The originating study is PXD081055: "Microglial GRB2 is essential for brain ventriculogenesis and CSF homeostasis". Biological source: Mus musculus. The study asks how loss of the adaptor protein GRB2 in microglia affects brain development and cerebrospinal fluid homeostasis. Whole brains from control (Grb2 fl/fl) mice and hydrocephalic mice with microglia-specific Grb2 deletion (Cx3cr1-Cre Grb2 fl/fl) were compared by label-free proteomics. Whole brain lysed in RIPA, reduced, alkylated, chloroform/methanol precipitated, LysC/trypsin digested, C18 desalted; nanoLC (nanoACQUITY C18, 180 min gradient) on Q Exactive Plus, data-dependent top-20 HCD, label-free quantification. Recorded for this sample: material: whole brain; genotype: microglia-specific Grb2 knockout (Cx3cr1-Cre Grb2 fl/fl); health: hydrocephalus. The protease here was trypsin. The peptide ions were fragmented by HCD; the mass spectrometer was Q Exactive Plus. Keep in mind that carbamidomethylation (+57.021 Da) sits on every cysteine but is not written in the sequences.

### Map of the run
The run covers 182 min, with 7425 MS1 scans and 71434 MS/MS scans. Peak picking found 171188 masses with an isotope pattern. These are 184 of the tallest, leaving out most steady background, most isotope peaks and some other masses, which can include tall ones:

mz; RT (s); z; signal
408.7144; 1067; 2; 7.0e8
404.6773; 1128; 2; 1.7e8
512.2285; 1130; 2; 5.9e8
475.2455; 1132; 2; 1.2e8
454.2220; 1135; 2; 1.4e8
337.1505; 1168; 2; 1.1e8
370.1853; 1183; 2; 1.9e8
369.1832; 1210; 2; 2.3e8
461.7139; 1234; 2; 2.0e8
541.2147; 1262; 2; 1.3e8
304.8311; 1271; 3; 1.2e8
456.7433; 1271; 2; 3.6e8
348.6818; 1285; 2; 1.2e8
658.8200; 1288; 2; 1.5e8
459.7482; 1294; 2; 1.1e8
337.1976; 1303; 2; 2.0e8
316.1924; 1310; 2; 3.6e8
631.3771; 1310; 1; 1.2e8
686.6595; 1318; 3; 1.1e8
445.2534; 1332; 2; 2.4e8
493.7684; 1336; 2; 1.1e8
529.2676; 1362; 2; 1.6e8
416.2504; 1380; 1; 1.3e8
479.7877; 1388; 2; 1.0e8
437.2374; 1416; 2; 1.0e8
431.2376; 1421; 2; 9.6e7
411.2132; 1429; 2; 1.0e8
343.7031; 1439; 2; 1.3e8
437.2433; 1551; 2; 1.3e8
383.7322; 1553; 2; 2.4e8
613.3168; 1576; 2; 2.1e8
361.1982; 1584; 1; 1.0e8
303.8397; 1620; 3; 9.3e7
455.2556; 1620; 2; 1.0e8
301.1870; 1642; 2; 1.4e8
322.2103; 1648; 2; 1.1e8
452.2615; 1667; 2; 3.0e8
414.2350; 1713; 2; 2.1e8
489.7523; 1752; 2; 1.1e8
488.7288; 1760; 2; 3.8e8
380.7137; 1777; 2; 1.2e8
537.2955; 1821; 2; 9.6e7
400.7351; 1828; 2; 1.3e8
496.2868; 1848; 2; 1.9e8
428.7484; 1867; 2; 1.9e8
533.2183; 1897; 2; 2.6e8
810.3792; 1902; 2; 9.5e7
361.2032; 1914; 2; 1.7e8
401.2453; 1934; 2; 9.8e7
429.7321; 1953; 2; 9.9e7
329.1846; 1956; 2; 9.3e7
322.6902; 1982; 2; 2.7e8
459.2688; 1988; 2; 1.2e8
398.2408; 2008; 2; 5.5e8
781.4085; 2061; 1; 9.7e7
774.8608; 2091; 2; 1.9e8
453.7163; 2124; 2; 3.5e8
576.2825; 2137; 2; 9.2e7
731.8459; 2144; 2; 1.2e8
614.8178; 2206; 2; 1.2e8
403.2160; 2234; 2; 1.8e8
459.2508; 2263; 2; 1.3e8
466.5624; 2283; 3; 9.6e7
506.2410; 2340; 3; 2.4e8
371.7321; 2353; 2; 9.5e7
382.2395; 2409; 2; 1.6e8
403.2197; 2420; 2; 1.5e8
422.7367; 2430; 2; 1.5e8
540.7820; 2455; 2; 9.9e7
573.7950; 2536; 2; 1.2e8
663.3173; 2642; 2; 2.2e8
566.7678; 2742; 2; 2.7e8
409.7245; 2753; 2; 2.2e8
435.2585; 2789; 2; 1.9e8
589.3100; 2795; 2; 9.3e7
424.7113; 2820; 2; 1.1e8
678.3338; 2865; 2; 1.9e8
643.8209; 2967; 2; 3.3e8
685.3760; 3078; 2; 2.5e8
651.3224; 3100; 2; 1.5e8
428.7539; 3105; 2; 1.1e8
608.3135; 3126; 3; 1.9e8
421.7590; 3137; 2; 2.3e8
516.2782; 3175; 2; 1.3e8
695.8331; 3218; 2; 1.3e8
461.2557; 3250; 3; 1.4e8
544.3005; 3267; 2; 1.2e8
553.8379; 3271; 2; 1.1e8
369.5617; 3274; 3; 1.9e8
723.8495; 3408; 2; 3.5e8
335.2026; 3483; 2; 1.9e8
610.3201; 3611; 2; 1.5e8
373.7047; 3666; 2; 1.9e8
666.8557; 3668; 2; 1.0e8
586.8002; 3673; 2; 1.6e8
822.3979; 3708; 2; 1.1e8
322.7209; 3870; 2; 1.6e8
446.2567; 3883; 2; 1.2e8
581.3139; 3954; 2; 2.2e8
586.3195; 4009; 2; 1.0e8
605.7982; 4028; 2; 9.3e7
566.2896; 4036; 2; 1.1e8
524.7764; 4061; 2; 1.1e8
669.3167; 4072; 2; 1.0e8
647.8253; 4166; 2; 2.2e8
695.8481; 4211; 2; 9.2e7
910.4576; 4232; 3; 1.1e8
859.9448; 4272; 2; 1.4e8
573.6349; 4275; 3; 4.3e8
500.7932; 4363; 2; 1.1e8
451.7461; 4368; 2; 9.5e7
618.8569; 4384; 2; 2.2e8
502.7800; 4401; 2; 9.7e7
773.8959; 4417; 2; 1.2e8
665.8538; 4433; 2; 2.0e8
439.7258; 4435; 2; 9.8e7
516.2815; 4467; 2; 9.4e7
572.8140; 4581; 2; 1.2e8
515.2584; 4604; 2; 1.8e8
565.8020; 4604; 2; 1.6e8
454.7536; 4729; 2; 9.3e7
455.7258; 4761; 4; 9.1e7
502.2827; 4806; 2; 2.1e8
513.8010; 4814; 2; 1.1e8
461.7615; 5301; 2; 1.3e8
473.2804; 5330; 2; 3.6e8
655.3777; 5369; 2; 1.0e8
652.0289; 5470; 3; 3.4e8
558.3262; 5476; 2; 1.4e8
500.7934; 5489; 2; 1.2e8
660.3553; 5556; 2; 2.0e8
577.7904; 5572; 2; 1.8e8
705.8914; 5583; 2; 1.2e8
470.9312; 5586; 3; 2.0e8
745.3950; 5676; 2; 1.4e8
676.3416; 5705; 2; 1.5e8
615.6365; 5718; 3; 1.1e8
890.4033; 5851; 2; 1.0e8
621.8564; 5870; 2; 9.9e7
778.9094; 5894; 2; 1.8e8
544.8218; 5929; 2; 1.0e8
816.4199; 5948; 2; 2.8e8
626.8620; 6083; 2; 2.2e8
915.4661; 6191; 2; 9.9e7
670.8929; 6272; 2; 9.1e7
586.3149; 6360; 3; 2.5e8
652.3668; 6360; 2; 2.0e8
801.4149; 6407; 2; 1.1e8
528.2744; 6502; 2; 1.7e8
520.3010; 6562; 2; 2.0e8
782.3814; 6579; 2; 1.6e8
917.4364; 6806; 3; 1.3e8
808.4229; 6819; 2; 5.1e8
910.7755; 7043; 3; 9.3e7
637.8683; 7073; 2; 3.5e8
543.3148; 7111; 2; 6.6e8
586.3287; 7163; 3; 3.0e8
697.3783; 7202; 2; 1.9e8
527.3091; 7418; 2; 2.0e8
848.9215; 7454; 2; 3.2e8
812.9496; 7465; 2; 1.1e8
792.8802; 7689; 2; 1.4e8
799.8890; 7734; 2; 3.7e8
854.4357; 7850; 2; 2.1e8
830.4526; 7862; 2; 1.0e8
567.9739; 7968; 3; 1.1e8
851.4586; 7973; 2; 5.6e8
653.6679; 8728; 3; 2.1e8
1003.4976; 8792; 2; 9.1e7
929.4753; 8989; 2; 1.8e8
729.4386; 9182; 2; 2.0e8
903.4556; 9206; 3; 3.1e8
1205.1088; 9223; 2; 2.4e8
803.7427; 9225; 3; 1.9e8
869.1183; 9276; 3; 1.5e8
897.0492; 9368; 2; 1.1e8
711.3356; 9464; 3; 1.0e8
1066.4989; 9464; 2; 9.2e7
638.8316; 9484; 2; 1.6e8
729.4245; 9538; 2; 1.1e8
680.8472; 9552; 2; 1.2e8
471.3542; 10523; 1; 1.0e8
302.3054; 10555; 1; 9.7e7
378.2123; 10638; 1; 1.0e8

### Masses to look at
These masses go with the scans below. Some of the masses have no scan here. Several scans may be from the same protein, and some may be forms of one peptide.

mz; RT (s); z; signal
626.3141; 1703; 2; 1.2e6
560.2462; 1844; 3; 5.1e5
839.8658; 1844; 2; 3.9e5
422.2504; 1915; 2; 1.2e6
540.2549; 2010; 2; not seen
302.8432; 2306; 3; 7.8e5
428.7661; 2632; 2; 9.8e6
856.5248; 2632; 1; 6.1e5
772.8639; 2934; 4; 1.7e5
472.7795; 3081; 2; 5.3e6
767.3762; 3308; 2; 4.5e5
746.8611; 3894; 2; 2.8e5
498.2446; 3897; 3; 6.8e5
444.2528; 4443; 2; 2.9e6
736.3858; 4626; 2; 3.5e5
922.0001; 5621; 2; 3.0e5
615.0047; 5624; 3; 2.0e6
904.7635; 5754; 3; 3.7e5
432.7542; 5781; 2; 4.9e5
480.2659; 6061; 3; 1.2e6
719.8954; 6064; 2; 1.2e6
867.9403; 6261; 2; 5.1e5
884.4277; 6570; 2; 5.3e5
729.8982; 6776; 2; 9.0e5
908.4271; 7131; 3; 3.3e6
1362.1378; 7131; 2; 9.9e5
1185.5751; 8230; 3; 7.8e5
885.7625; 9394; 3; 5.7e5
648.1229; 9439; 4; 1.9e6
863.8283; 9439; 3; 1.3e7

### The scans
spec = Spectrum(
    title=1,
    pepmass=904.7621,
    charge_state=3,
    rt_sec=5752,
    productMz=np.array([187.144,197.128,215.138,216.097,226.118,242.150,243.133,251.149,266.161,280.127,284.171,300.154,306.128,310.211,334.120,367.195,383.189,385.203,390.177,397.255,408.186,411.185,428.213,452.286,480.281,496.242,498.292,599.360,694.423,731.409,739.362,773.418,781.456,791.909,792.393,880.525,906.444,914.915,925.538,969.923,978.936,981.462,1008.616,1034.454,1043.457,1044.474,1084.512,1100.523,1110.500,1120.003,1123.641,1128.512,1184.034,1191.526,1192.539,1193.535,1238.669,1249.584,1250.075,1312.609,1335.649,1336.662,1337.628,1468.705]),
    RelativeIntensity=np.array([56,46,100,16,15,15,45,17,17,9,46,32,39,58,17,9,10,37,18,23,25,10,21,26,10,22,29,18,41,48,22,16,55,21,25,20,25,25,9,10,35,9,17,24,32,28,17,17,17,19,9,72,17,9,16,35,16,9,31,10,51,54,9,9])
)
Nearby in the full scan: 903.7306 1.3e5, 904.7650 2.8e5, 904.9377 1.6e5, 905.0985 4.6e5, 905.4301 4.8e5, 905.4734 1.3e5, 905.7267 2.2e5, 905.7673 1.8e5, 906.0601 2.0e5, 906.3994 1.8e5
Candidate sequences:
  LTLEGLEEDEDDDDDKVSPTVLHK (prob. 0.99)
Protein: Glycerophosphocholine phosphodiesterase GPCPD1 (Gpcpd1, Q8C0L9)
Peak annotations: 284.171 y2+ | 397.255 y3+ | 694.423 y6+ | 781.456 y7+ | 880.525 y8+ | 1008.616 y9+ | 1123.641 y10+ | 1238.669 y11+ | 978.936 y17++ | 1043.457 y18++ | 1128.512 y20++ | 1249.584 y22++ | 215.138 b2+ | 266.161 y2-H2O+ | 1336.662 y12-NH3+ | 969.923 y17-H2O++ | 1034.454 y18-H2O++ | 1120.003 y20-NH3++ | 1184.034 y21-H2O++ | 197.128 b2-H2O+ | 310.211 b3-H2O+ | 187.144 a2+ | 243.133 internal LE | 251.149 internal LH | 300.154 internal LEG

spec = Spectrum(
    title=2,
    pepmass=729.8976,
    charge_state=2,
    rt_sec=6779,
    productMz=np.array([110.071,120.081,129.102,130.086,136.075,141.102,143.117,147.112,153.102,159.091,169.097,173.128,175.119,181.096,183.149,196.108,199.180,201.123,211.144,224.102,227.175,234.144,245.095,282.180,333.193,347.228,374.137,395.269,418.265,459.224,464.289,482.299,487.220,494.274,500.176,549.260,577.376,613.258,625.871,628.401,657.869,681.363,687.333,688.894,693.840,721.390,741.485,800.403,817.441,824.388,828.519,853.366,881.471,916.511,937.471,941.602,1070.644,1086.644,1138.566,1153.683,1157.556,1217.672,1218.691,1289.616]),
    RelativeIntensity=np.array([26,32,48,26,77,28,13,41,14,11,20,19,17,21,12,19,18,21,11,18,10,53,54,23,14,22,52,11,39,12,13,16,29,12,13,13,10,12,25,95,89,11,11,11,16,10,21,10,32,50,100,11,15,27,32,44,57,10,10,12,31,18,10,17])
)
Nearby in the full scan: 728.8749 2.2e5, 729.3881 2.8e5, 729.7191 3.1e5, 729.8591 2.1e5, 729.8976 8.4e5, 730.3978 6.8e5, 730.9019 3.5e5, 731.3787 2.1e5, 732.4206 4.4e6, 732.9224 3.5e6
Candidate sequences:
  GSPM[Oxidation]EISLPIALSK (prob. 0.99)
Protein: Leukotriene A-4 hydrolase (Lta4h, P24527)
Peak annotations: 147.112 y1+ | 234.144 y2+ | 347.228 y3+ | 418.265 y4+ | 628.401 y6+ | 741.485 y7+ | 828.519 y8+ | 941.602 y9+ | 1070.644 y10+ | 1217.672 y11+ | 657.869 y12++ | 129.102 y1-H2O+ | 130.086 y1-NH3+ | 1153.683 y11-CH4SO+ | 625.871 y12-CH4SO++ | 224.102 b3-H2O+ | 500.176 b5-H2O+ | 613.258 b6-H2O+ | 282.180 internal PIA | 374.137 internal PM[Oxidation]E | 482.299 internal PIALS | 487.220 internal PM[Oxidation]EI | 687.333 internal PM[Oxidation]EISL
Further peaks fit a co-eluting peptide: VGSHITGGDIYGIVNENSLIK, charge 3, m/z 729.39; its peaks: 494.274 b5+ | 817.441 y7+ | 824.388 b9+ | 916.511 y8+ | 937.471 b10+ | 1157.556 b12+

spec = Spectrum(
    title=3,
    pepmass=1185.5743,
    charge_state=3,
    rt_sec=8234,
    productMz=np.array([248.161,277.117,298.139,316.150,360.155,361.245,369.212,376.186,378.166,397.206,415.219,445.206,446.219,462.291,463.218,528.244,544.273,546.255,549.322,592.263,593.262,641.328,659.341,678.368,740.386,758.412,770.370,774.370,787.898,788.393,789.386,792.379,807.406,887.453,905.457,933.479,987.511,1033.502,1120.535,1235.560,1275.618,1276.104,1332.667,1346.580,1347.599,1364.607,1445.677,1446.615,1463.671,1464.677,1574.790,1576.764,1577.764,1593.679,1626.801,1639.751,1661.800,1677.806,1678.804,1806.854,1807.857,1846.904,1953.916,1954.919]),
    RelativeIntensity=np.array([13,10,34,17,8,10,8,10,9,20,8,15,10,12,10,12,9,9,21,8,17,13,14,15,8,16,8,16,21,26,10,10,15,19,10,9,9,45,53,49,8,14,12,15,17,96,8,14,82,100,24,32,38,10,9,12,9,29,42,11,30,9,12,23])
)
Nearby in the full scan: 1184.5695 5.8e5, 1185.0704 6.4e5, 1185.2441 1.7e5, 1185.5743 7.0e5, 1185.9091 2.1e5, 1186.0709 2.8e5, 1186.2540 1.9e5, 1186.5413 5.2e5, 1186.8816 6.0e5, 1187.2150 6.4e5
Candidate sequences:
  GGTSPYNTLIAESVGFN[Deamidated]PSSPPVFNSPGSYREPK (prob. 0.25)
  GGTSPYN[Deamidated]TLIAESVGFNPSSPPVFNSPGSYREPK (prob. 0.05)
  GGTSPYNTLIAESVGFNPSSPPVFN[Deamidated]SPGSYREPK (prob. 0.05)
  something else (prob. 0.65)
Protein: Adhesion G protein-coupled receptor L1 (Adgrl1, Q80TR1), if the peptide is right
Peak annotations (top candidate): 933.479 y8+ | 1574.790 y14+ | 787.898 y14++ | 1661.800 y15+ | 1276.104 y24++ | 1332.667 y25++ | 1626.801 y30++ | 1806.854 b18+ | 1576.764 b16-H2O+ | 1577.764 b16-NH3+ | 788.393 y14++ 13C

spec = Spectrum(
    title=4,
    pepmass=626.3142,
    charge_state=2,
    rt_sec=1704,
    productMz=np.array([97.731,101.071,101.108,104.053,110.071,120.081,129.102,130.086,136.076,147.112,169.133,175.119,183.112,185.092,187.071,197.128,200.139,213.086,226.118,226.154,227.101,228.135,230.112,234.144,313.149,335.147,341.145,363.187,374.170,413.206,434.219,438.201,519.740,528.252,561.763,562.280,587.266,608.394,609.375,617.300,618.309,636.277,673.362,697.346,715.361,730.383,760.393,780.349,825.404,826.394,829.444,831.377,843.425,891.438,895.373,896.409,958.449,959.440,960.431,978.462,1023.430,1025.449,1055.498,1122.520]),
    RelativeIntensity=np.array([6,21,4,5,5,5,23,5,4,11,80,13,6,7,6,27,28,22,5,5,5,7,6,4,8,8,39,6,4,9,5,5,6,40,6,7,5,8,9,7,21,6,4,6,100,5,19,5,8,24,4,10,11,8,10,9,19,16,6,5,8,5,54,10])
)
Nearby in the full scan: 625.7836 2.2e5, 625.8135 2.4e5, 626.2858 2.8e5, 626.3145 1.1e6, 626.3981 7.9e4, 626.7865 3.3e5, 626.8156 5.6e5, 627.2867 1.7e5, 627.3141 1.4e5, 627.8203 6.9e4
Candidate sequences: none found

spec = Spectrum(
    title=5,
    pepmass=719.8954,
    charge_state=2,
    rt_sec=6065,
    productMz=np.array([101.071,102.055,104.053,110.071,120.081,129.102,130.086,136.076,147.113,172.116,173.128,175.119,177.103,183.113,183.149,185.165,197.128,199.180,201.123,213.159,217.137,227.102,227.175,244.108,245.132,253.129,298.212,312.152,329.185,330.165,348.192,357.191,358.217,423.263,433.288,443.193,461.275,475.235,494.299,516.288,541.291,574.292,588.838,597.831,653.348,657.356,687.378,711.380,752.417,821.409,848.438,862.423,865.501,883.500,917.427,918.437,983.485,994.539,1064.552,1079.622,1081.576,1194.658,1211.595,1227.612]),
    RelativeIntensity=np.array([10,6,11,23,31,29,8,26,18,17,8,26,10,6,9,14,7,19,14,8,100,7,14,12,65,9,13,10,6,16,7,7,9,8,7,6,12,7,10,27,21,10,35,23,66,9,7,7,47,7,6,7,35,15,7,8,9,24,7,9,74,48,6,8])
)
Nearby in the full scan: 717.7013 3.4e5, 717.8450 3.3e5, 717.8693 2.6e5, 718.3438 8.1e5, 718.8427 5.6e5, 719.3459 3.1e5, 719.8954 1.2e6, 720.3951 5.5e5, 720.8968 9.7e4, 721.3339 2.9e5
Candidate sequences:
  MIISELVHNNLR (prob. 0.99)
Protein: Adhesion G protein-coupled receptor L1 (Adgrl1, Q80TR1) (or a close relative)
Peak annotations: 175.119 y1+ | 516.288 y4+ | 653.348 y5+ | 752.417 y6+ | 865.501 y7+ | 994.539 y8+ | 1081.576 y9+ | 541.291 y9++ | 1194.658 y10+ | 597.831 y10++ | 245.132 b2+ | 358.217 b3+ | 574.292 b5+ | 687.378 b6+ | 1064.552 y9-NH3+ | 217.137 a2+ | 711.380 p-NH3++ | 173.128 internal IS-CO | 183.113 internal IS-H2O | 185.165 internal LV-CO | 199.180 internal II-CO | 201.123 internal IS | 213.159 internal LV | 227.175 internal II | 330.165 internal ISE | 102.055 immonium E | 104.053 immonium M | 110.071 immonium H

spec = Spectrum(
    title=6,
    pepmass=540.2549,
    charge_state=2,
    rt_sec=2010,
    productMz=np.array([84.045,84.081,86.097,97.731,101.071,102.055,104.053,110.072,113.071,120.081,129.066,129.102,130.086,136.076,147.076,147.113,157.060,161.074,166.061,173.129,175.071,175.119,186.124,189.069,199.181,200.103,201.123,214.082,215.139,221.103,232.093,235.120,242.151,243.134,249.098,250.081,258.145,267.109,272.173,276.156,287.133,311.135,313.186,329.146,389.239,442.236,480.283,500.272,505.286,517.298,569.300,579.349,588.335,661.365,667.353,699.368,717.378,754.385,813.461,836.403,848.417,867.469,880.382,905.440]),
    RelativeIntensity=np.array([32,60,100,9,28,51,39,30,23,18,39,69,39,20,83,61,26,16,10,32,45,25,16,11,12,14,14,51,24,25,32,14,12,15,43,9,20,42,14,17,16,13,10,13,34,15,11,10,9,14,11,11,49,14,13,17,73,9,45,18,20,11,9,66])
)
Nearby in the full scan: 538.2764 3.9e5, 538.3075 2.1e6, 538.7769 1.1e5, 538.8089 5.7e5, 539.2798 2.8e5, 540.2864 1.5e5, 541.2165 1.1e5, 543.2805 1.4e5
Candidate sequences:
  SSGMEAQLEK (prob. 0.99)
Protein: Cortactin-binding protein 2 (Cttnbp2, B9EJA2)
Peak annotations: 147.113 y1+ | 276.156 y2+ | 389.239 y3+ | 517.298 y4+ | 588.335 y5+ | 717.378 y6+ | 848.417 y7+ | 905.440 y8+ | 175.071 b2+ | 232.093 b3+ | 129.102 y1-H2O+ | 130.086 y1-NH3+ | 258.145 y2-H2O+ | 500.272 y4-NH3+ | 699.368 y6-H2O+ | 157.060 b2-H2O+ | 214.082 b3-H2O+ | 147.076 a2+ | 161.074 internal GM-CO | 189.069 internal GM | 200.103 internal AQ | 215.139 internal LE-CO | 242.151 internal QL | 243.134 internal LE | 311.135 internal EAQ-H2O | 313.186 internal AQL | 329.146 internal EAQ | 84.045 immonium E-H2O | 84.081 immonium K-NH3 | 86.097 immonium L/I | 101.071 immonium Q | 102.055 immonium E | 104.053 immonium M

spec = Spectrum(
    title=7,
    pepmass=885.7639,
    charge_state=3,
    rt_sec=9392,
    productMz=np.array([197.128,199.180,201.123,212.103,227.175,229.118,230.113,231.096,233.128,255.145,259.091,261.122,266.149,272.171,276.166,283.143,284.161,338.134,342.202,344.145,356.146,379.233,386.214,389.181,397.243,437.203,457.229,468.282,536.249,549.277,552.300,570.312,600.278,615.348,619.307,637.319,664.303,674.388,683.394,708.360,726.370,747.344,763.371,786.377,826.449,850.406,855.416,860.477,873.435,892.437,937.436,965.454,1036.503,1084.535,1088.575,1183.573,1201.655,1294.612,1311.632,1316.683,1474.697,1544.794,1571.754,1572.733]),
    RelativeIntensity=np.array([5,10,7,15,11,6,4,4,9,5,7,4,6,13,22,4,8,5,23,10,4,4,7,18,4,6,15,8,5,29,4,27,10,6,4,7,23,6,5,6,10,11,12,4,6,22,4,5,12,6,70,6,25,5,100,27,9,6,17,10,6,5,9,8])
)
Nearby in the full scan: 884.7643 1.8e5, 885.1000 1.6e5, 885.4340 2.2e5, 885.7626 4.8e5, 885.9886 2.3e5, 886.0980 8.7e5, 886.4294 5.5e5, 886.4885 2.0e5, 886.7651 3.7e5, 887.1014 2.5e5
Candidate sequences:
  EEPVSLAFPNPYQFVSSVDYNPR (prob. 0.99)
Protein: Adhesion G protein-coupled receptor L1 (Adgrl1, Q80TR1)
Peak annotations: 272.171 y2+ | 386.214 y3+ | 549.277 y4+ | 664.303 y5+ | 763.371 y6+ | 850.406 y7+ | 937.436 y8+ | 1036.503 y9+ | 1183.573 y10+ | 1311.632 y11+ | 1474.697 y12+ | 1571.754 y13+ | 786.377 y13++ | 965.454 y16++ | 259.091 b2+ | 356.146 b3+ | 726.370 b7+ | 873.435 b8+ | 1084.535 b10+ | 255.145 y2-NH3+ | 1294.612 y11-NH3+ | 338.134 b3-H2O+ | 437.203 b4-H2O+ | 637.319 b6-H2O+ | 708.360 b7-H2O+ | 855.416 b8-H2O+ | 231.096 a2+ | 197.128 internal PV | 201.123 internal SL | 212.103 internal PN | 233.128 internal PY-CO | 261.122 internal PY | 266.149 internal PVS-H2O | 284.161 internal PVS | 389.181 internal PYQ | 397.243 internal PVSL | 468.282 internal PVSLA | 536.249 internal PYQF | 600.278 internal PNPYQ | 615.348 internal PVSLAF | 747.344 internal PNPYQF

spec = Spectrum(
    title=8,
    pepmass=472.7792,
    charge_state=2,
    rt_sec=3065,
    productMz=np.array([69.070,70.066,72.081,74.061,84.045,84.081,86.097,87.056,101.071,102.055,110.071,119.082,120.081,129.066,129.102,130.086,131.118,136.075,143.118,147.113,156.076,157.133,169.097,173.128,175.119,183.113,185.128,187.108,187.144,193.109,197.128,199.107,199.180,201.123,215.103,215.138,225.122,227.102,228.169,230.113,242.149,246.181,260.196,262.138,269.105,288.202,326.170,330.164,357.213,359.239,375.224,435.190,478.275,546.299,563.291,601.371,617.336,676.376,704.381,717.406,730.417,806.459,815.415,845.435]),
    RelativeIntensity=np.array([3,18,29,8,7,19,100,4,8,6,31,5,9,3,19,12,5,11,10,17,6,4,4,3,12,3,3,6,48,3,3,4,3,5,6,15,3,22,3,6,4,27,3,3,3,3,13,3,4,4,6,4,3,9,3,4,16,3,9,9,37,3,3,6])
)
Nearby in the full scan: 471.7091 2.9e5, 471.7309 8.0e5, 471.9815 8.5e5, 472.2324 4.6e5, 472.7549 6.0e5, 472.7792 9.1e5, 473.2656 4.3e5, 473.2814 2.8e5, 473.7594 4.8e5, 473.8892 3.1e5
Candidate sequences:
  TILANGSLR (prob. 0.99)
Protein: Translation initiation factor eIF2B subunit beta (Eif2b2, Q99LD9)
Peak annotations: 175.119 y1+ | 288.202 y2+ | 546.299 y5+ | 617.336 y6+ | 730.417 y7+ | 215.138 b2+ | 197.128 b2-H2O+ | 74.061 a1+ | 187.144 a2+ | 86.097 immonium L/I | 87.056 immonium N

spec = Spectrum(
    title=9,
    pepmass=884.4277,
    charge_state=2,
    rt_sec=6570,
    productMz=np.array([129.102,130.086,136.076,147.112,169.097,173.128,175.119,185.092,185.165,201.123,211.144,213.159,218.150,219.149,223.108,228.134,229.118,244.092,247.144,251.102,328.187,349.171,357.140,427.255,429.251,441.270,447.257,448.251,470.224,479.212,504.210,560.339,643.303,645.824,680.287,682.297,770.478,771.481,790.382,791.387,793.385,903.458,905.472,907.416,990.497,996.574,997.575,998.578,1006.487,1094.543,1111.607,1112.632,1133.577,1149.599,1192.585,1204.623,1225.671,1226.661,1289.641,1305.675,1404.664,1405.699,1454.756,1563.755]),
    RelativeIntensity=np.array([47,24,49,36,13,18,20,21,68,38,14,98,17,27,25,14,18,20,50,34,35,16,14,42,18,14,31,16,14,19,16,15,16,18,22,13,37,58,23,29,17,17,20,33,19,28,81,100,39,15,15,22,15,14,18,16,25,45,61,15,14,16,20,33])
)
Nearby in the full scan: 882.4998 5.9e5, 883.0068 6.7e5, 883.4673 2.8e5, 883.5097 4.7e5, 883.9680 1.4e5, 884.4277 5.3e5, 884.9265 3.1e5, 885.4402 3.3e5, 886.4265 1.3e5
Candidate sequences:
  YSIDPSVVNISDEMAK (prob. 0.99)
Protein: Sodium bicarbonate cotransporter 3 (Slc4a7, Q8BTY2)
Peak annotations: 147.112 y1+ | 218.150 y2+ | 680.287 y6+ | 907.416 y8+ | 1006.487 y9+ | 1192.585 y11+ | 1289.641 y12+ | 1404.664 y13+ | 251.102 b2+ | 479.212 b4+ | 129.102 y1-H2O+ | 130.086 y1-NH3+ | 201.123 y2-NH3+ | 223.108 a2+ | 136.076 immonium Y

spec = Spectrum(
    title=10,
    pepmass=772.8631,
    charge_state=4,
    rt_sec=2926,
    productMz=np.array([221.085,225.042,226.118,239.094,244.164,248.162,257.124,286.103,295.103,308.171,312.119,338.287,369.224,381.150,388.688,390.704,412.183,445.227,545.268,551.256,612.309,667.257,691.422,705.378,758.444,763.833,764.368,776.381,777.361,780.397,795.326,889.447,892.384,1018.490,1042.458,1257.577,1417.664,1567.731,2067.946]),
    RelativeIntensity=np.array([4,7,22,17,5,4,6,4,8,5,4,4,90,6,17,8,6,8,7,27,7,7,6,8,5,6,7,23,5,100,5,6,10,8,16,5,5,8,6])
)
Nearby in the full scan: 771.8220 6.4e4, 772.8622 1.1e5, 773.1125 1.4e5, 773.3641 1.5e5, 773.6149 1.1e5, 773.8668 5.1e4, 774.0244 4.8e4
Candidate sequences:
  GIHQDPQLEAEAGAPHCGTNPQPAQDPPR (prob. 0.90)
Protein: LIM and calponin homology domains 1 (Limch1, A0A571BG24)
Peak annotations: 369.224 y3+ | 612.309 y5+ | 780.397 y7+ | 390.704 y7++ | 308.171 b3+ | 551.256 b5+ | 388.688 b7++ | 889.447 b8+ | 445.227 b8++ | 1018.490 b9+ | 545.268 b10++ | 1417.664 b14+ | 1042.458 b20++ | 226.118 internal PQ | 381.150 internal HQD | 412.183 internal PAQD | 667.257 internal PHCGTN

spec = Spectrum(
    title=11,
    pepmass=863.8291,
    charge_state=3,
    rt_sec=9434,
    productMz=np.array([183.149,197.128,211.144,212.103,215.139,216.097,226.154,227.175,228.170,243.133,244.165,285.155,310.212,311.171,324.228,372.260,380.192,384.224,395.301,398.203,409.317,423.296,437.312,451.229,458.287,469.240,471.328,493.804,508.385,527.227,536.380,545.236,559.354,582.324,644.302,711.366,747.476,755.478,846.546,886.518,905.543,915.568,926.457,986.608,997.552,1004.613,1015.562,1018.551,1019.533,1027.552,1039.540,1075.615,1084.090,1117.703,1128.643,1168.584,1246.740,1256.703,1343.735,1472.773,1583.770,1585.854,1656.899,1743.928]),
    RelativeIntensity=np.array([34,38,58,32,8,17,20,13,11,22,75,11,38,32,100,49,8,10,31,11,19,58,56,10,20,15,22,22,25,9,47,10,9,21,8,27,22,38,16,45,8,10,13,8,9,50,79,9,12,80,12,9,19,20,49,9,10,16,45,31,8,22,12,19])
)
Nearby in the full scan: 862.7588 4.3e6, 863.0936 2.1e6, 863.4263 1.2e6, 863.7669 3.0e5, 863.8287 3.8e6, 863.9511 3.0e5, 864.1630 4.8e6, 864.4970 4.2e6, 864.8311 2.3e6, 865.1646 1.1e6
Candidate sequences:
  VPLLLPNVSALESQIEMGNIVKPK (prob. 0.90)
  PVLLLPNVSALESQIEMGNIVKPK (prob. 0.05)
Protein: Reticulon-4 (Rtn4, Q99P72)
Peak annotations (top candidate): 244.165 y2+ | 372.260 y3+ | 471.328 y4+ | 755.478 y7+ | 886.518 y8+ | 1015.562 y9+ | 1128.643 y10+ | 1256.703 y11+ | 1343.735 y12+ | 1472.773 y13+ | 1585.854 y14+ | 1656.899 y15+ | 1743.928 y16+ | 1027.552 y19++ | 1084.090 y20++ | 197.128 b2+ | 310.212 b3+ | 423.296 b4+ | 536.380 b5+ | 747.476 b7+ | 846.546 b8+ | 1004.613 b10+ | 1117.703 b11+ | 1246.740 b12+ | 226.154 y2-H2O+ | 997.552 y9-H2O+ | 1018.551 y19-H2O++ | 915.568 b9-H2O+ | 986.608 b10-H2O+ | 395.301 a4+ | 508.385 a5+ | 183.149 internal PL-CO | 211.144 internal PL | 212.103 internal PN | 215.139 internal LE-CO | 216.097 internal SQ | 227.175 internal LL | 228.170 internal VK | 243.133 internal LE | 285.155 internal GNI | 311.171 internal PNV | 324.228 internal PLL | 384.224 internal GNIV | 398.203 internal PNVS | 437.312 internal PLLL | 469.240 internal PNVSA | 582.324 internal PNVSAL

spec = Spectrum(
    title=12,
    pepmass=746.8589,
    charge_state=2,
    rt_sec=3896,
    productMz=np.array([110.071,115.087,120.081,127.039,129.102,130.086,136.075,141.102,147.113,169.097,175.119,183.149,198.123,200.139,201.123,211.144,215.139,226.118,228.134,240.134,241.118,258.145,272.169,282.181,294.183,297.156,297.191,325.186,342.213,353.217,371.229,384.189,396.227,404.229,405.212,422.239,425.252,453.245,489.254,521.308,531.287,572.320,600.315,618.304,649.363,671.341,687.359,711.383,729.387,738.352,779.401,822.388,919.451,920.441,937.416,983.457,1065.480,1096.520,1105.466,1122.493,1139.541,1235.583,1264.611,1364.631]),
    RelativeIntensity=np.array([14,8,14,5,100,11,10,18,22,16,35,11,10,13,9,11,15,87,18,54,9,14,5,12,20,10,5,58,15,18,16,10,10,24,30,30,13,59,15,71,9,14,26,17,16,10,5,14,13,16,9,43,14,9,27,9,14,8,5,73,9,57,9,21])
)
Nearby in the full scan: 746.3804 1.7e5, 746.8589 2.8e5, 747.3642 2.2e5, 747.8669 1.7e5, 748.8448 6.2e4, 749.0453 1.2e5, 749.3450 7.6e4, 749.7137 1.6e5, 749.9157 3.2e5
Candidate sequences:
  KEIGQDGFEWQR (prob. 0.90)
Protein: Microtubule-associated protein (Map4, E9PZ43)
Peak annotations: 175.119 y1+ | 489.254 y3+ | 618.304 y4+ | 822.388 y6+ | 937.416 y7+ | 1065.480 y8+ | 1122.493 y9+ | 1235.583 y10+ | 1364.631 y11+ | 258.145 b2+ | 371.229 b3+ | 671.341 b6+ | 1105.466 y9-NH3+ | 240.134 b2-H2O+ | 241.118 b2-NH3+ | 353.217 b3-H2O+ | 738.352 p-NH3++ | 120.081 immonium F

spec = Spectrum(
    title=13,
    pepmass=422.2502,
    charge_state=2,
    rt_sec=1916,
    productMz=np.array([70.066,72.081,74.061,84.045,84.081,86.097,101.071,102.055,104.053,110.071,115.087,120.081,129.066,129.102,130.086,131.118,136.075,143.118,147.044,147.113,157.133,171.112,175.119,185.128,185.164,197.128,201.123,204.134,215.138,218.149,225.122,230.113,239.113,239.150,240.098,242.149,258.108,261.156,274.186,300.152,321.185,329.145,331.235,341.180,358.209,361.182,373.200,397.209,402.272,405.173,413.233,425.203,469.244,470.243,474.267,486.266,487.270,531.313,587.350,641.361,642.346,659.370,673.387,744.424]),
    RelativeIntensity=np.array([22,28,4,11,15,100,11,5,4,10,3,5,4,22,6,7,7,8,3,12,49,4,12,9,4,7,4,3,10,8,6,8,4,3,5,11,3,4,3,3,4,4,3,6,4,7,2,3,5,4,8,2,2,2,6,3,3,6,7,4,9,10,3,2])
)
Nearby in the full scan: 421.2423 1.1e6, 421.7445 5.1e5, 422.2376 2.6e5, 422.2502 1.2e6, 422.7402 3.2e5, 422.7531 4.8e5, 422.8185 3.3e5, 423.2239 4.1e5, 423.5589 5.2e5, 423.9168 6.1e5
Candidate sequences:
  AIQEALAK (prob. 0.90)
  VAEVALNK (prob. 0.05)
Peak annotations (top candidate): 147.113 y1+ | 218.149 y2+ | 331.235 y3+ | 402.272 y4+ | 531.313 y5+ | 659.370 y6+ | 185.128 b2+ | 129.102 y1-H2O+ | 130.086 y1-NH3+ | 201.123 y2-NH3+ | 641.361 y6-H2O+ | 642.346 y6-NH3+ | 321.185 y6-H2O++ | 425.203 b4-NH3+ | 157.133 a2+ | 230.113 internal QE-CO | 240.098 internal QE-H2O | 242.149 internal IQ | 258.108 internal QE | 329.145 internal QEA | 84.045 immonium E-H2O | 84.081 immonium K-NH3 | 86.097 immonium L/I | 101.071 immonium Q | 102.055 immonium E

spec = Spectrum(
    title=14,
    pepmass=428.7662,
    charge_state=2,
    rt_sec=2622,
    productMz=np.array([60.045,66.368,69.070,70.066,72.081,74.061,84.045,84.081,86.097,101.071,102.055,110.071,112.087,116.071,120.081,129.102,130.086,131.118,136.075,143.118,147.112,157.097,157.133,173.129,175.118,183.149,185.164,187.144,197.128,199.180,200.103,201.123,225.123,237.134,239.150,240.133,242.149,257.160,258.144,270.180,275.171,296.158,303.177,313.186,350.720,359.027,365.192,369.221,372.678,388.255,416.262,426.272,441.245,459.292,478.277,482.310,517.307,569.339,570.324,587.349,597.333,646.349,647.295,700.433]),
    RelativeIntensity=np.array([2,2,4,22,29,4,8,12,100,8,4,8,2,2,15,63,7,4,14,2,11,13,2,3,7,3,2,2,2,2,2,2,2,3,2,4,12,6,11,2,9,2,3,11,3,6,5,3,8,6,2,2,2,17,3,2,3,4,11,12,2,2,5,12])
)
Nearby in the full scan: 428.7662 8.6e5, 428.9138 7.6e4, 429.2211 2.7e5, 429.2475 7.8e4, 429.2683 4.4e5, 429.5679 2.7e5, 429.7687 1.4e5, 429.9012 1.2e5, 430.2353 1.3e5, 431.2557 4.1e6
Candidate sequences:
  GVIQAIQK (prob. 0.99)
Protein: Reticulon-4 (Rtn4, Q99P72)
Peak annotations: 147.112 y1+ | 275.171 y2+ | 388.255 y3+ | 459.292 y4+ | 587.349 y5+ | 700.433 y6+ | 350.720 y6++ | 157.097 b2+ | 270.180 b3+ | 130.086 y1-NH3+ | 257.160 y2-H2O+ | 258.144 y2-NH3+ | 570.324 y5-NH3+ | 129.102 a2+ | 200.103 internal QA | 242.149 internal IQ | 313.186 internal IQA | 426.272 internal IQAI | 441.245 internal QAIQ | 72.081 immonium V | 84.045 immonium Q-NH3 | 84.081 immonium K-NH3 | 86.097 immonium L/I | 101.071 immonium Q
Further peaks fit a co-eluting peptide: VHQLYETIQR, charge 3, m/z 429.57; its peaks: 175.118 y1+ | 237.134 b2+ | 303.177 y2+ | 365.192 b3+ | 416.262 y3+ | 478.277 b4+ | 517.307 y4+ | 646.349 y5+

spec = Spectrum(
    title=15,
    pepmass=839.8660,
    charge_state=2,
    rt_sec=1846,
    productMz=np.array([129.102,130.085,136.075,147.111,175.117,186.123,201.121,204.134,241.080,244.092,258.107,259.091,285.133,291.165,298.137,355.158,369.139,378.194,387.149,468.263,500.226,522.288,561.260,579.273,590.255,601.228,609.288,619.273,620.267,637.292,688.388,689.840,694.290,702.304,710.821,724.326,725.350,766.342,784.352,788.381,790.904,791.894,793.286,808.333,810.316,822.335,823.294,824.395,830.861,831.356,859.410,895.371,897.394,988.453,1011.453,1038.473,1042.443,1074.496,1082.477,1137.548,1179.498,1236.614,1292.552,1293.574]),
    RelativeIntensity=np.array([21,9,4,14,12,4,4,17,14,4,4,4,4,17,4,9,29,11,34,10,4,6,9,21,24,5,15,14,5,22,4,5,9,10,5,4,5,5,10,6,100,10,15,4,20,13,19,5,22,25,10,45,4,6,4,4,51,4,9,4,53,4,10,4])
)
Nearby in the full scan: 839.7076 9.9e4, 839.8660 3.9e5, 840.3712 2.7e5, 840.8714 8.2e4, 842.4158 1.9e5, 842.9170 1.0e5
Candidate sequences:
  EEQIHFSNDSNSSGK (prob. 0.99)
Protein: Microtubule-associated protein (Map4, E9PZ43)
Peak annotations: 147.111 y1+ | 204.134 y2+ | 291.165 y3+ | 378.194 y4+ | 579.273 y6+ | 694.290 y7+ | 808.333 y8+ | 895.371 y9+ | 1042.443 y10+ | 1179.498 y11+ | 590.255 y11++ | 710.821 y13++ | 259.091 b2+ | 387.149 b3+ | 500.226 b4+ | 637.292 b5+ | 784.352 b6+ | 129.102 y1-H2O+ | 130.085 y1-NH3+ | 186.123 y2-H2O+ | 561.260 y6-H2O+ | 702.304 y13-NH3++ | 241.080 b2-H2O+ | 369.139 b3-H2O+ | 619.273 b5-H2O+ | 620.267 b5-NH3+ | 766.342 b6-H2O+ | 830.861 p-H2O++ | 831.356 p-NH3++ | 258.107 internal EQ | 285.133 internal HF

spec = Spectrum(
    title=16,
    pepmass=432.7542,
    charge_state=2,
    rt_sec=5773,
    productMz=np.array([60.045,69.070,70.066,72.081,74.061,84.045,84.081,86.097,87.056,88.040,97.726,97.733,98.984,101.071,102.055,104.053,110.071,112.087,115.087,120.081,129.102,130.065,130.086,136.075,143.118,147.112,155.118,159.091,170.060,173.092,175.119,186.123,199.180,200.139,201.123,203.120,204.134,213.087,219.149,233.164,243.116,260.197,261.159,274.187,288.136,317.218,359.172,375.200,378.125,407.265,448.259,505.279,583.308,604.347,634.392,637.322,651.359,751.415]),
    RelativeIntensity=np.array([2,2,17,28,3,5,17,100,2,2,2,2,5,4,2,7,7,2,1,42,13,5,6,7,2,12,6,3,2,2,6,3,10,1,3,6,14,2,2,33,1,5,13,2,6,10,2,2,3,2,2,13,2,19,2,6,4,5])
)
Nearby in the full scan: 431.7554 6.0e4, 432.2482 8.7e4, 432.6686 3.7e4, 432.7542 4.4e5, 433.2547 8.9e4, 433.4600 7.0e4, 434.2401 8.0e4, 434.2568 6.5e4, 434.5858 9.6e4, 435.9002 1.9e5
Candidate sequences:
  LFVGMLGK (prob. 0.99)
Protein: CUGBP Elav-like family member 3 (Celf3, Q8CIN6) (or a close relative)
Peak annotations: 147.112 y1+ | 204.134 y2+ | 317.218 y3+ | 448.259 y4+ | 505.279 y5+ | 604.347 y6+ | 751.415 y7+ | 261.159 b2+ | 129.102 y1-H2O+ | 130.086 y1-NH3+ | 186.123 y2-H2O+ | 233.164 a2+ | 288.136 internal VGM | 359.172 internal GMLG | 72.081 immonium V | 84.081 immonium K-NH3 | 86.097 immonium L/I | 104.053 immonium M | 120.081 immonium F

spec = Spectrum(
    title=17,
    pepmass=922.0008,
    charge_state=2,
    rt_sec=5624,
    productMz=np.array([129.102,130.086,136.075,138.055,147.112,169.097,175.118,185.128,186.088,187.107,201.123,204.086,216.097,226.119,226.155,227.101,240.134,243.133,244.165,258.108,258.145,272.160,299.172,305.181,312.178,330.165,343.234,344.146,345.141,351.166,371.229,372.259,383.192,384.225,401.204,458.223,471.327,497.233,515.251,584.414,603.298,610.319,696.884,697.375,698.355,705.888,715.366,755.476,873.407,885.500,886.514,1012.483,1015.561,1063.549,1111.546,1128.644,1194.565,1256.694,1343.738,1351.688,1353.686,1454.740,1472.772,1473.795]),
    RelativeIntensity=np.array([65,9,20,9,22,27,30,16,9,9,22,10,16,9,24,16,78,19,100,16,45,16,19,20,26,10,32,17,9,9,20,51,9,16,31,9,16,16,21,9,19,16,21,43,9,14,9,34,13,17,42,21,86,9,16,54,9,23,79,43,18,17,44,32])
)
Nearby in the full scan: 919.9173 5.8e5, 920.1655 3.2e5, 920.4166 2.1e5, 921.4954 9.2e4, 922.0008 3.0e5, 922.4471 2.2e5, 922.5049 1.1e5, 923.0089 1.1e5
Against scan 11, this peptide measures about 746.48 Da lighter. The peaks in common include scan 11's y4+, y7+, y8+, y9+, y10+, y11+, y12+ and y13+. Moved by the same mass: that scan's b11+ to 371.229 (b4+ here).
Candidate sequences:
  VSALESQIEMGNIVKPK (prob. 0.99)
Protein: Reticulon-4 (Rtn4, Q99P72)
Peak annotations: 147.112 y1+ | 244.165 y2+ | 372.259 y3+ | 471.327 y4+ | 584.414 y5+ | 755.476 y7+ | 886.514 y8+ | 1015.561 y9+ | 1128.644 y10+ | 1256.694 y11+ | 1343.738 y12+ | 1472.772 y13+ | 187.107 b2+ | 258.145 b3+ | 371.229 b4+ | 715.366 b7+ | 129.102 y1-H2O+ | 130.086 y1-NH3+ | 226.155 y2-H2O+ | 169.097 b2-H2O+ | 240.134 b3-H2O+ | 343.234 a4+ | 185.128 internal AL | 216.097 internal SQ | 243.133 internal LE | 272.160 internal SAL | 330.165 internal LES | 345.141 internal ESQ | 384.225 internal GNIV | 401.204 internal SALE | 458.223 internal LESQ

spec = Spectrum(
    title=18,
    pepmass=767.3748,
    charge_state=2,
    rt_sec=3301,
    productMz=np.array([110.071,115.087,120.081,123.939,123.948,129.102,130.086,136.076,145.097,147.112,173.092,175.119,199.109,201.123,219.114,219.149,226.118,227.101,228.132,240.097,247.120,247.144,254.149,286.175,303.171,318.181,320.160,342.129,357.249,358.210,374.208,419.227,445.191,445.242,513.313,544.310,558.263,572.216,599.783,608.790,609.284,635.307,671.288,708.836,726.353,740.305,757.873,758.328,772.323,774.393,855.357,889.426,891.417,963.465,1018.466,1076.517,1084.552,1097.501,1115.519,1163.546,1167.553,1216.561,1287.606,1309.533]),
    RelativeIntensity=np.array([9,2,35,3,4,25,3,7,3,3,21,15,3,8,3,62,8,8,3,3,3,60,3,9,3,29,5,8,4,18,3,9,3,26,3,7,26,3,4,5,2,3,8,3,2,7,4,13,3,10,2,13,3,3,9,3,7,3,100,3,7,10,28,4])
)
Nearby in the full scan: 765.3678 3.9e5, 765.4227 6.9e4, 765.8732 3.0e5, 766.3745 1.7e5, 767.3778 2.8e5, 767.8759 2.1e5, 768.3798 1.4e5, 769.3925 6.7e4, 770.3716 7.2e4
Candidate sequences:
  VFATPEDTEVSPNK (prob. 0.99)
Protein: Basal cell adhesion molecule (Bcam, Q9R069)
Peak annotations: 147.112 y1+ | 358.210 y3+ | 445.242 y4+ | 544.310 y5+ | 774.393 y7+ | 889.426 y8+ | 1018.466 y9+ | 1115.519 y10+ | 558.263 y10++ | 1216.561 y11+ | 608.790 y11++ | 1287.606 y12+ | 247.144 b2+ | 318.181 b3+ | 419.227 b4+ | 129.102 y1-H2O+ | 130.086 y1-NH3+ | 1097.501 y10-H2O+ | 599.783 y11-H2O++ | 635.307 y12-H2O++ | 708.836 y13-H2O++ | 219.149 a2+ | 145.097 internal AT-CO | 173.092 internal AT | 199.109 internal TP | 219.114 internal FA | 227.101 internal PE | 320.160 internal FAT | 342.129 internal PED | 445.191 internal DTEV | 572.216 internal PEDTE | 671.288 internal PEDTEV | 120.081 immonium F

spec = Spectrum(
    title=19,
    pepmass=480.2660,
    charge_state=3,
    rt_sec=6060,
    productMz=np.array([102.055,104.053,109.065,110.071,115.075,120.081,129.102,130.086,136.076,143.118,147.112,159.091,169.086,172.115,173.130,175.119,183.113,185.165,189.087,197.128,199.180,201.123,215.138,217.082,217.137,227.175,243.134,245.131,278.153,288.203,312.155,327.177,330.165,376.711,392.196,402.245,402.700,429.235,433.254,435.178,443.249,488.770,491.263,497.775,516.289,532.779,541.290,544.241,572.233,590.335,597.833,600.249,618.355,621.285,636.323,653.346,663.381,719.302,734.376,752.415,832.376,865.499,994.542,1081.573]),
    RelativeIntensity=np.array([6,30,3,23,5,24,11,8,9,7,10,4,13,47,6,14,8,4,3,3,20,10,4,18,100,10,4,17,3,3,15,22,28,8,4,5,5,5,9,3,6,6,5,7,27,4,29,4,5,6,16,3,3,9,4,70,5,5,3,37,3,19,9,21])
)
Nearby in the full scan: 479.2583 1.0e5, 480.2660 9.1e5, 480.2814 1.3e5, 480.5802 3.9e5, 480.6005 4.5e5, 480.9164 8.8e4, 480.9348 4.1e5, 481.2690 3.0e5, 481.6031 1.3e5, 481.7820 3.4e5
Same neutral mass as scan 5, in a different charge state and at about the same time. Shared peaks include that scan's y4+, y5+, y6+, y7+, y8+, y9+, y9++ and y10++.
Candidate sequences:
  MIISELVHNNLR (prob. 0.99)
Protein: Adhesion G protein-coupled receptor L1 (Adgrl1, Q80TR1) (or a close relative)
Peak annotations: 175.119 y1+ | 288.203 y2+ | 402.245 y3+ | 516.289 y4+ | 653.346 y5+ | 327.177 y5++ | 752.415 y6+ | 376.711 y6++ | 865.499 y7+ | 433.254 y7++ | 994.542 y8+ | 497.775 y8++ | 1081.573 y9+ | 541.290 y9++ | 597.833 y10++ | 245.131 b2+ | 636.323 y5-NH3+ | 488.770 y8-H2O++ | 532.779 y9-NH3++ | 217.137 a2+ | 183.113 internal IS-H2O | 189.087 internal SE-CO | 199.180 internal II-CO | 201.123 internal IS | 215.138 internal EL-CO | 217.082 internal SE | 227.175 internal II | 243.134 internal EL | 312.155 internal ISE-H2O | 330.165 internal ISE | 429.235 internal SELV | 443.249 internal IISE | 102.055 immonium E | 104.053 immonium M | 110.071 immonium H

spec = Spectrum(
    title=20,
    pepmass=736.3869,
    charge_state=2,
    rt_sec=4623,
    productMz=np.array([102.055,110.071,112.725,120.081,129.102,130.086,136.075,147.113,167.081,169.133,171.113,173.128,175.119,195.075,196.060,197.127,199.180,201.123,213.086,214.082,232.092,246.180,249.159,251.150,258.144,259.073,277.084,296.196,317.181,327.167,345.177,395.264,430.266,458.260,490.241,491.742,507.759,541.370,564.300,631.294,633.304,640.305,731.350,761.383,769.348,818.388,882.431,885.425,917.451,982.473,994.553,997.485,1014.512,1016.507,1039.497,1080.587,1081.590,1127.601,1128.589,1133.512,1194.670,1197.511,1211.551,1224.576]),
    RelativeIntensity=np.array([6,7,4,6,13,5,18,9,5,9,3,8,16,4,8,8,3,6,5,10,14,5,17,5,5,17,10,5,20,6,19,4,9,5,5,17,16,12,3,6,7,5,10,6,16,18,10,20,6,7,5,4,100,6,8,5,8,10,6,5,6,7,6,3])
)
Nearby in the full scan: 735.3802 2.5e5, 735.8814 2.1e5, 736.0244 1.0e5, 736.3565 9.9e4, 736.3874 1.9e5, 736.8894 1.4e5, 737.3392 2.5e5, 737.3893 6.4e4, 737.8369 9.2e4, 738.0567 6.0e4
Candidate sequences:
  SSGLLPVGQQVCAR (prob. 0.99)
Protein: Transmembrane protein 214 (Tmem214, Q8BM55)
Peak annotations: 175.119 y1+ | 633.304 y5+ | 761.383 y6+ | 818.388 y7+ | 917.451 y8+ | 1014.512 y9+ | 507.759 y9++ | 1127.601 y10+ | 564.300 y10++ | 232.092 b3+ | 345.177 b4+ | 458.260 b5+ | 997.485 y9-NH3+ | 214.082 b3-H2O+ | 327.167 b4-H2O+ | 317.181 a4+ | 430.266 a5+ | 258.144 internal SGL
Further peaks fit a co-eluting peptide: HISSSQELLGDGPPGPGSPMSR, charge 3, m/z 736.03; its peaks: 251.150 b2+ | 490.241 y4+ | 640.305 b6+ | 731.350 y7+ | 769.348 b7+ | 882.431 b8+ | 885.425 y9+ | 982.473 y10+ | 1039.497 y11+ | 1211.551 y13+ | 1224.576 b12+

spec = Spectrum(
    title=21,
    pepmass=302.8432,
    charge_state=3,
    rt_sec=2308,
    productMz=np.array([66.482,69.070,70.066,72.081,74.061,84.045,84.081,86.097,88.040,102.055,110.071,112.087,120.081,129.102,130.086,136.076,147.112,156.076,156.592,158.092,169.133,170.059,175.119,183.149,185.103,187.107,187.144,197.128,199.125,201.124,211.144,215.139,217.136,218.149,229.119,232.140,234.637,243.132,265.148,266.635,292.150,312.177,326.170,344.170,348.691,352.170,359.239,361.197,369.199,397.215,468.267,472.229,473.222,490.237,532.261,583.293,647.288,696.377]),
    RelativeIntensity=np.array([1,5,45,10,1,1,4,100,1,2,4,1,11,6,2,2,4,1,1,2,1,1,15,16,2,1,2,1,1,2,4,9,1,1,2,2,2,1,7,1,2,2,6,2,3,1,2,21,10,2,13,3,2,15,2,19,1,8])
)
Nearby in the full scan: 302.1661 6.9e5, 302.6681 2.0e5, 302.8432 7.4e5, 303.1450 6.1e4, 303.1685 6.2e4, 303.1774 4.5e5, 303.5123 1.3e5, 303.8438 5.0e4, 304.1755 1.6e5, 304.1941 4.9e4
Candidate sequences:
  IPLDVGHR (prob. 0.99)
Protein: Glycerophosphocholine phosphodiesterase GPCPD1 (Gpcpd1, Q8C0L9)
Peak annotations: 175.119 y1+ | 312.177 y2+ | 156.592 y2++ | 369.199 y3+ | 185.103 y3++ | 468.267 y4+ | 234.637 y4++ | 583.293 y5+ | 292.150 y5++ | 696.377 y6+ | 348.691 y6++ | 397.215 y7++ | 265.148 y7+++ | 211.144 b2+ | 158.092 y1-NH3+ | 352.170 y3-NH3+ | 183.149 a2+ | 201.124 internal LD-CO | 229.119 internal LD | 326.170 internal PLD | 70.066 immonium P | 72.081 immonium V | 86.097 immonium L/I | 88.040 immonium D | 110.071 immonium H | 112.087 immonium R-NH3

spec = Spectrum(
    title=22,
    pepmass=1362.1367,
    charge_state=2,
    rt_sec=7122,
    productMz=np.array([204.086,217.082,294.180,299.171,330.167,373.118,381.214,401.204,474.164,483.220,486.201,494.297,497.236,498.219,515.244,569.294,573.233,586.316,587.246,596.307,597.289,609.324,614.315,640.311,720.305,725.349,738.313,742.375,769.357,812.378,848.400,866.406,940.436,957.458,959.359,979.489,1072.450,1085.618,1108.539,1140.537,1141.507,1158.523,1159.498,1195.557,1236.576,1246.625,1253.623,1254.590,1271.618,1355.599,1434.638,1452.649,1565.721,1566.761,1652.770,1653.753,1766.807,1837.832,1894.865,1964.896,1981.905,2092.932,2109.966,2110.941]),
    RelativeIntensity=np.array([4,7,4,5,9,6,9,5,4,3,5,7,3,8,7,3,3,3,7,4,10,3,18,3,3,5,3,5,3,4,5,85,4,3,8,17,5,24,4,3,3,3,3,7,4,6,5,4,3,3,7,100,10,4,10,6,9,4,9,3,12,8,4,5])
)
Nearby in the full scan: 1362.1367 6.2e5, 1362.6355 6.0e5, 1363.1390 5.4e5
Candidate sequences:
  SEIANVQSGANSLPCSELPCDLSFK (prob. 0.99)
Protein: Reticulon-4 (Rtn4, Q99P72)
Peak annotations: 294.180 y2+ | 381.214 y3+ | 494.297 y4+ | 609.324 y5+ | 769.357 y6+ | 866.406 y7+ | 979.489 y8+ | 1108.539 y9+ | 1195.557 y10+ | 1355.599 y11+ | 1452.649 y12+ | 1565.721 y13+ | 1652.770 y14+ | 1766.807 y15+ | 1837.832 y16+ | 1894.865 y17+ | 1981.905 y18+ | 2109.966 y19+ | 217.082 b2+ | 330.167 b3+ | 401.204 b4+ | 515.244 b5+ | 614.315 b6+ | 742.375 b7+ | 957.458 b10+ | 1158.523 b12+ | 1271.618 b13+ | 848.400 y7-H2O+ | 1434.638 y12-H2O+ | 1964.896 y18-NH3+ | 2092.932 y19-NH3+ | 497.236 b5-H2O+ | 498.219 b5-NH3+ | 596.307 b6-H2O+ | 597.289 b6-NH3+ | 725.349 b7-NH3+ | 812.378 b8-NH3+ | 940.436 b10-NH3+ | 1140.537 b12-H2O+ | 1141.507 b12-NH3+ | 1253.623 b13-H2O+ | 1254.590 b13-NH3+ | 586.316 a6+ | 299.171 internal IAN | 373.118 internal PCD | 474.164 internal PCSE | 486.201 internal LPCD | 573.233 internal PCDLS | 587.246 internal PCSEL | 720.305 internal PCDLSF

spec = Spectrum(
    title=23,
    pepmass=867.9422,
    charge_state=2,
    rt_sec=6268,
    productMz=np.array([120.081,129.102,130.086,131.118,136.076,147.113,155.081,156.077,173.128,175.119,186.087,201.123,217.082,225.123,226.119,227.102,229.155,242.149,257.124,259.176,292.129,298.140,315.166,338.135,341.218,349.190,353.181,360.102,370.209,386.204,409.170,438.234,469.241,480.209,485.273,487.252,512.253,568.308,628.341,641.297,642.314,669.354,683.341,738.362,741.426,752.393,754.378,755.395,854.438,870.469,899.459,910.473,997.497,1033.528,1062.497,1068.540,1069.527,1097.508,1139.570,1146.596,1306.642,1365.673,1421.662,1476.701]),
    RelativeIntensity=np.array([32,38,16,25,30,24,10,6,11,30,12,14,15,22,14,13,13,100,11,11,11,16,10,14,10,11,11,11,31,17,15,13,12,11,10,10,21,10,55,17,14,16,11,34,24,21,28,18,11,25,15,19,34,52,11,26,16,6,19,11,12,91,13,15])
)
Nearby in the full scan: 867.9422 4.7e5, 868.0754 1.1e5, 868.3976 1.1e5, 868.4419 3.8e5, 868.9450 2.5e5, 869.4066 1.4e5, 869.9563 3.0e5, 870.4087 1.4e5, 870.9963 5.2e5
Candidate sequences:
  LQQPEAASGVLEYAMK (prob. 0.99)
Protein: Serine/threonine-protein kinase mTOR (Mtor, Q9JLN9)
Peak annotations: 147.113 y1+ | 349.190 y3+ | 512.253 y4+ | 641.297 y5+ | 754.378 y6+ | 910.473 y8+ | 997.497 y9+ | 1068.540 y10+ | 1139.570 y11+ | 1365.673 y13+ | 683.341 y13++ | 242.149 b2+ | 370.209 b3+ | 129.102 y1-H2O+ | 130.086 y1-NH3+ | 1476.701 y14-NH3+ | 738.362 y14-H2O++ | 225.123 b2-NH3+ | 353.181 b3-NH3+ | 226.119 internal QP | 227.102 internal PE | 257.124 internal QQ | 298.140 internal PEA | 315.166 internal ASGV | 136.076 immonium Y

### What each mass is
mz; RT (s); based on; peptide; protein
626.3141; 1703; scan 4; no label; -
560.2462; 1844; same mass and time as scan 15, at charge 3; EEQIHFSNDSNSSGK; Map4
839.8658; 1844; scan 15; EEQIHFSNDSNSSGK; Map4
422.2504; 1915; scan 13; AIQEALAK; -
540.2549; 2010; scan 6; SSGMEAQLEK; Cttnbp2
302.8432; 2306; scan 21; IPLDVGHR; Gpcpd1
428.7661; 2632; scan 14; GVIQAIQK; Rtn4
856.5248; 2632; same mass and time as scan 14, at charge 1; GVIQAIQK; Rtn4
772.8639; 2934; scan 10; GIHQDPQLEAEAGAPHCGTNPQPAQDPPR; Limch1
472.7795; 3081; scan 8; TILANGSLR; Eif2b2
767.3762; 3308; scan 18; VFATPEDTEVSPNK; Bcam
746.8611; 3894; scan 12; KEIGQDGFEWQR; Map4
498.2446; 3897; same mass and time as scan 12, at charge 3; KEIGQDGFEWQR; Map4
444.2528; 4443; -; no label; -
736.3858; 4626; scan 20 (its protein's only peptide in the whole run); SSGLLPVGQQVCAR; Tmem214 (rests on one peptide)
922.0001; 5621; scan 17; VSALESQIEMGNIVKPK; Rtn4
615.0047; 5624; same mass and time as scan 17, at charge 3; VSALESQIEMGNIVKPK; Rtn4
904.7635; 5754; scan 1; LTLEGLEEDEDDDDDKVSPTVLHK; Gpcpd1
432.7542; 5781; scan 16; LFVGMLGK; Celf3 (or a close relative)
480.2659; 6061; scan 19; MIISELVHNNLR; Adgrl1 (or a close relative)
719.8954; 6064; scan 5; MIISELVHNNLR; Adgrl1 (or a close relative)
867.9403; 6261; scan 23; LQQPEAASGVLEYAMK; Mtor
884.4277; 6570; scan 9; YSIDPSVVNISDEMAK; Slc4a7
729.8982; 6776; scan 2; GSPM[Oxidation]EISLPIALSK; Lta4h
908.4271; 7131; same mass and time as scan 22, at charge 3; SEIANVQSGANSLPCSELPCDLSFK; Rtn4
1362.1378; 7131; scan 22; SEIANVQSGANSLPCSELPCDLSFK; Rtn4
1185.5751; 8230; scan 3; GGTSPYNTLIAESVGFN[Deamidated]PSSPPVFNSPGSYREPK (only a guess); Adgrl1, if the peptide is right
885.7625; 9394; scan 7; EEPVSLAFPNPYQFVSSVDYNPR; Adgrl1
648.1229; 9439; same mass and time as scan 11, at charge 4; VPLLLPNVSALESQIEMGNIVKPK; Rtn4
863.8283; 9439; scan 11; VPLLLPNVSALESQIEMGNIVKPK; Rtn4

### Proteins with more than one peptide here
- Scans 1 and 21: 2 peptides of Glycerophosphocholine phosphodiesterase GPCPD1 (Gpcpd1, Q8C0L9). These scans cover residues 161-184 and 320-327 of its 675 residues.
- Scans 5, 7 and 19: 2 peptides of Adhesion G protein-coupled receptor L1 (Adgrl1, Q80TR1). These scans cover residues 350-372 and 1277-1288 of its 1466 residues. 1 of the peptides could also come from a close relative. Scan 3 may belong here too.
- Scans 11, 14, 17 and 22: 4 peptides of Reticulon-4 (Rtn4, Q99P72). These scans cover residues 870-894, 918-941 and 1029-1036 of its 1162 residues.
- Scans 12 and 15: 2 peptides of Microtubule-associated protein (Map4, E9PZ43). These scans cover residues 36-47 and 393-407 of its 933 residues.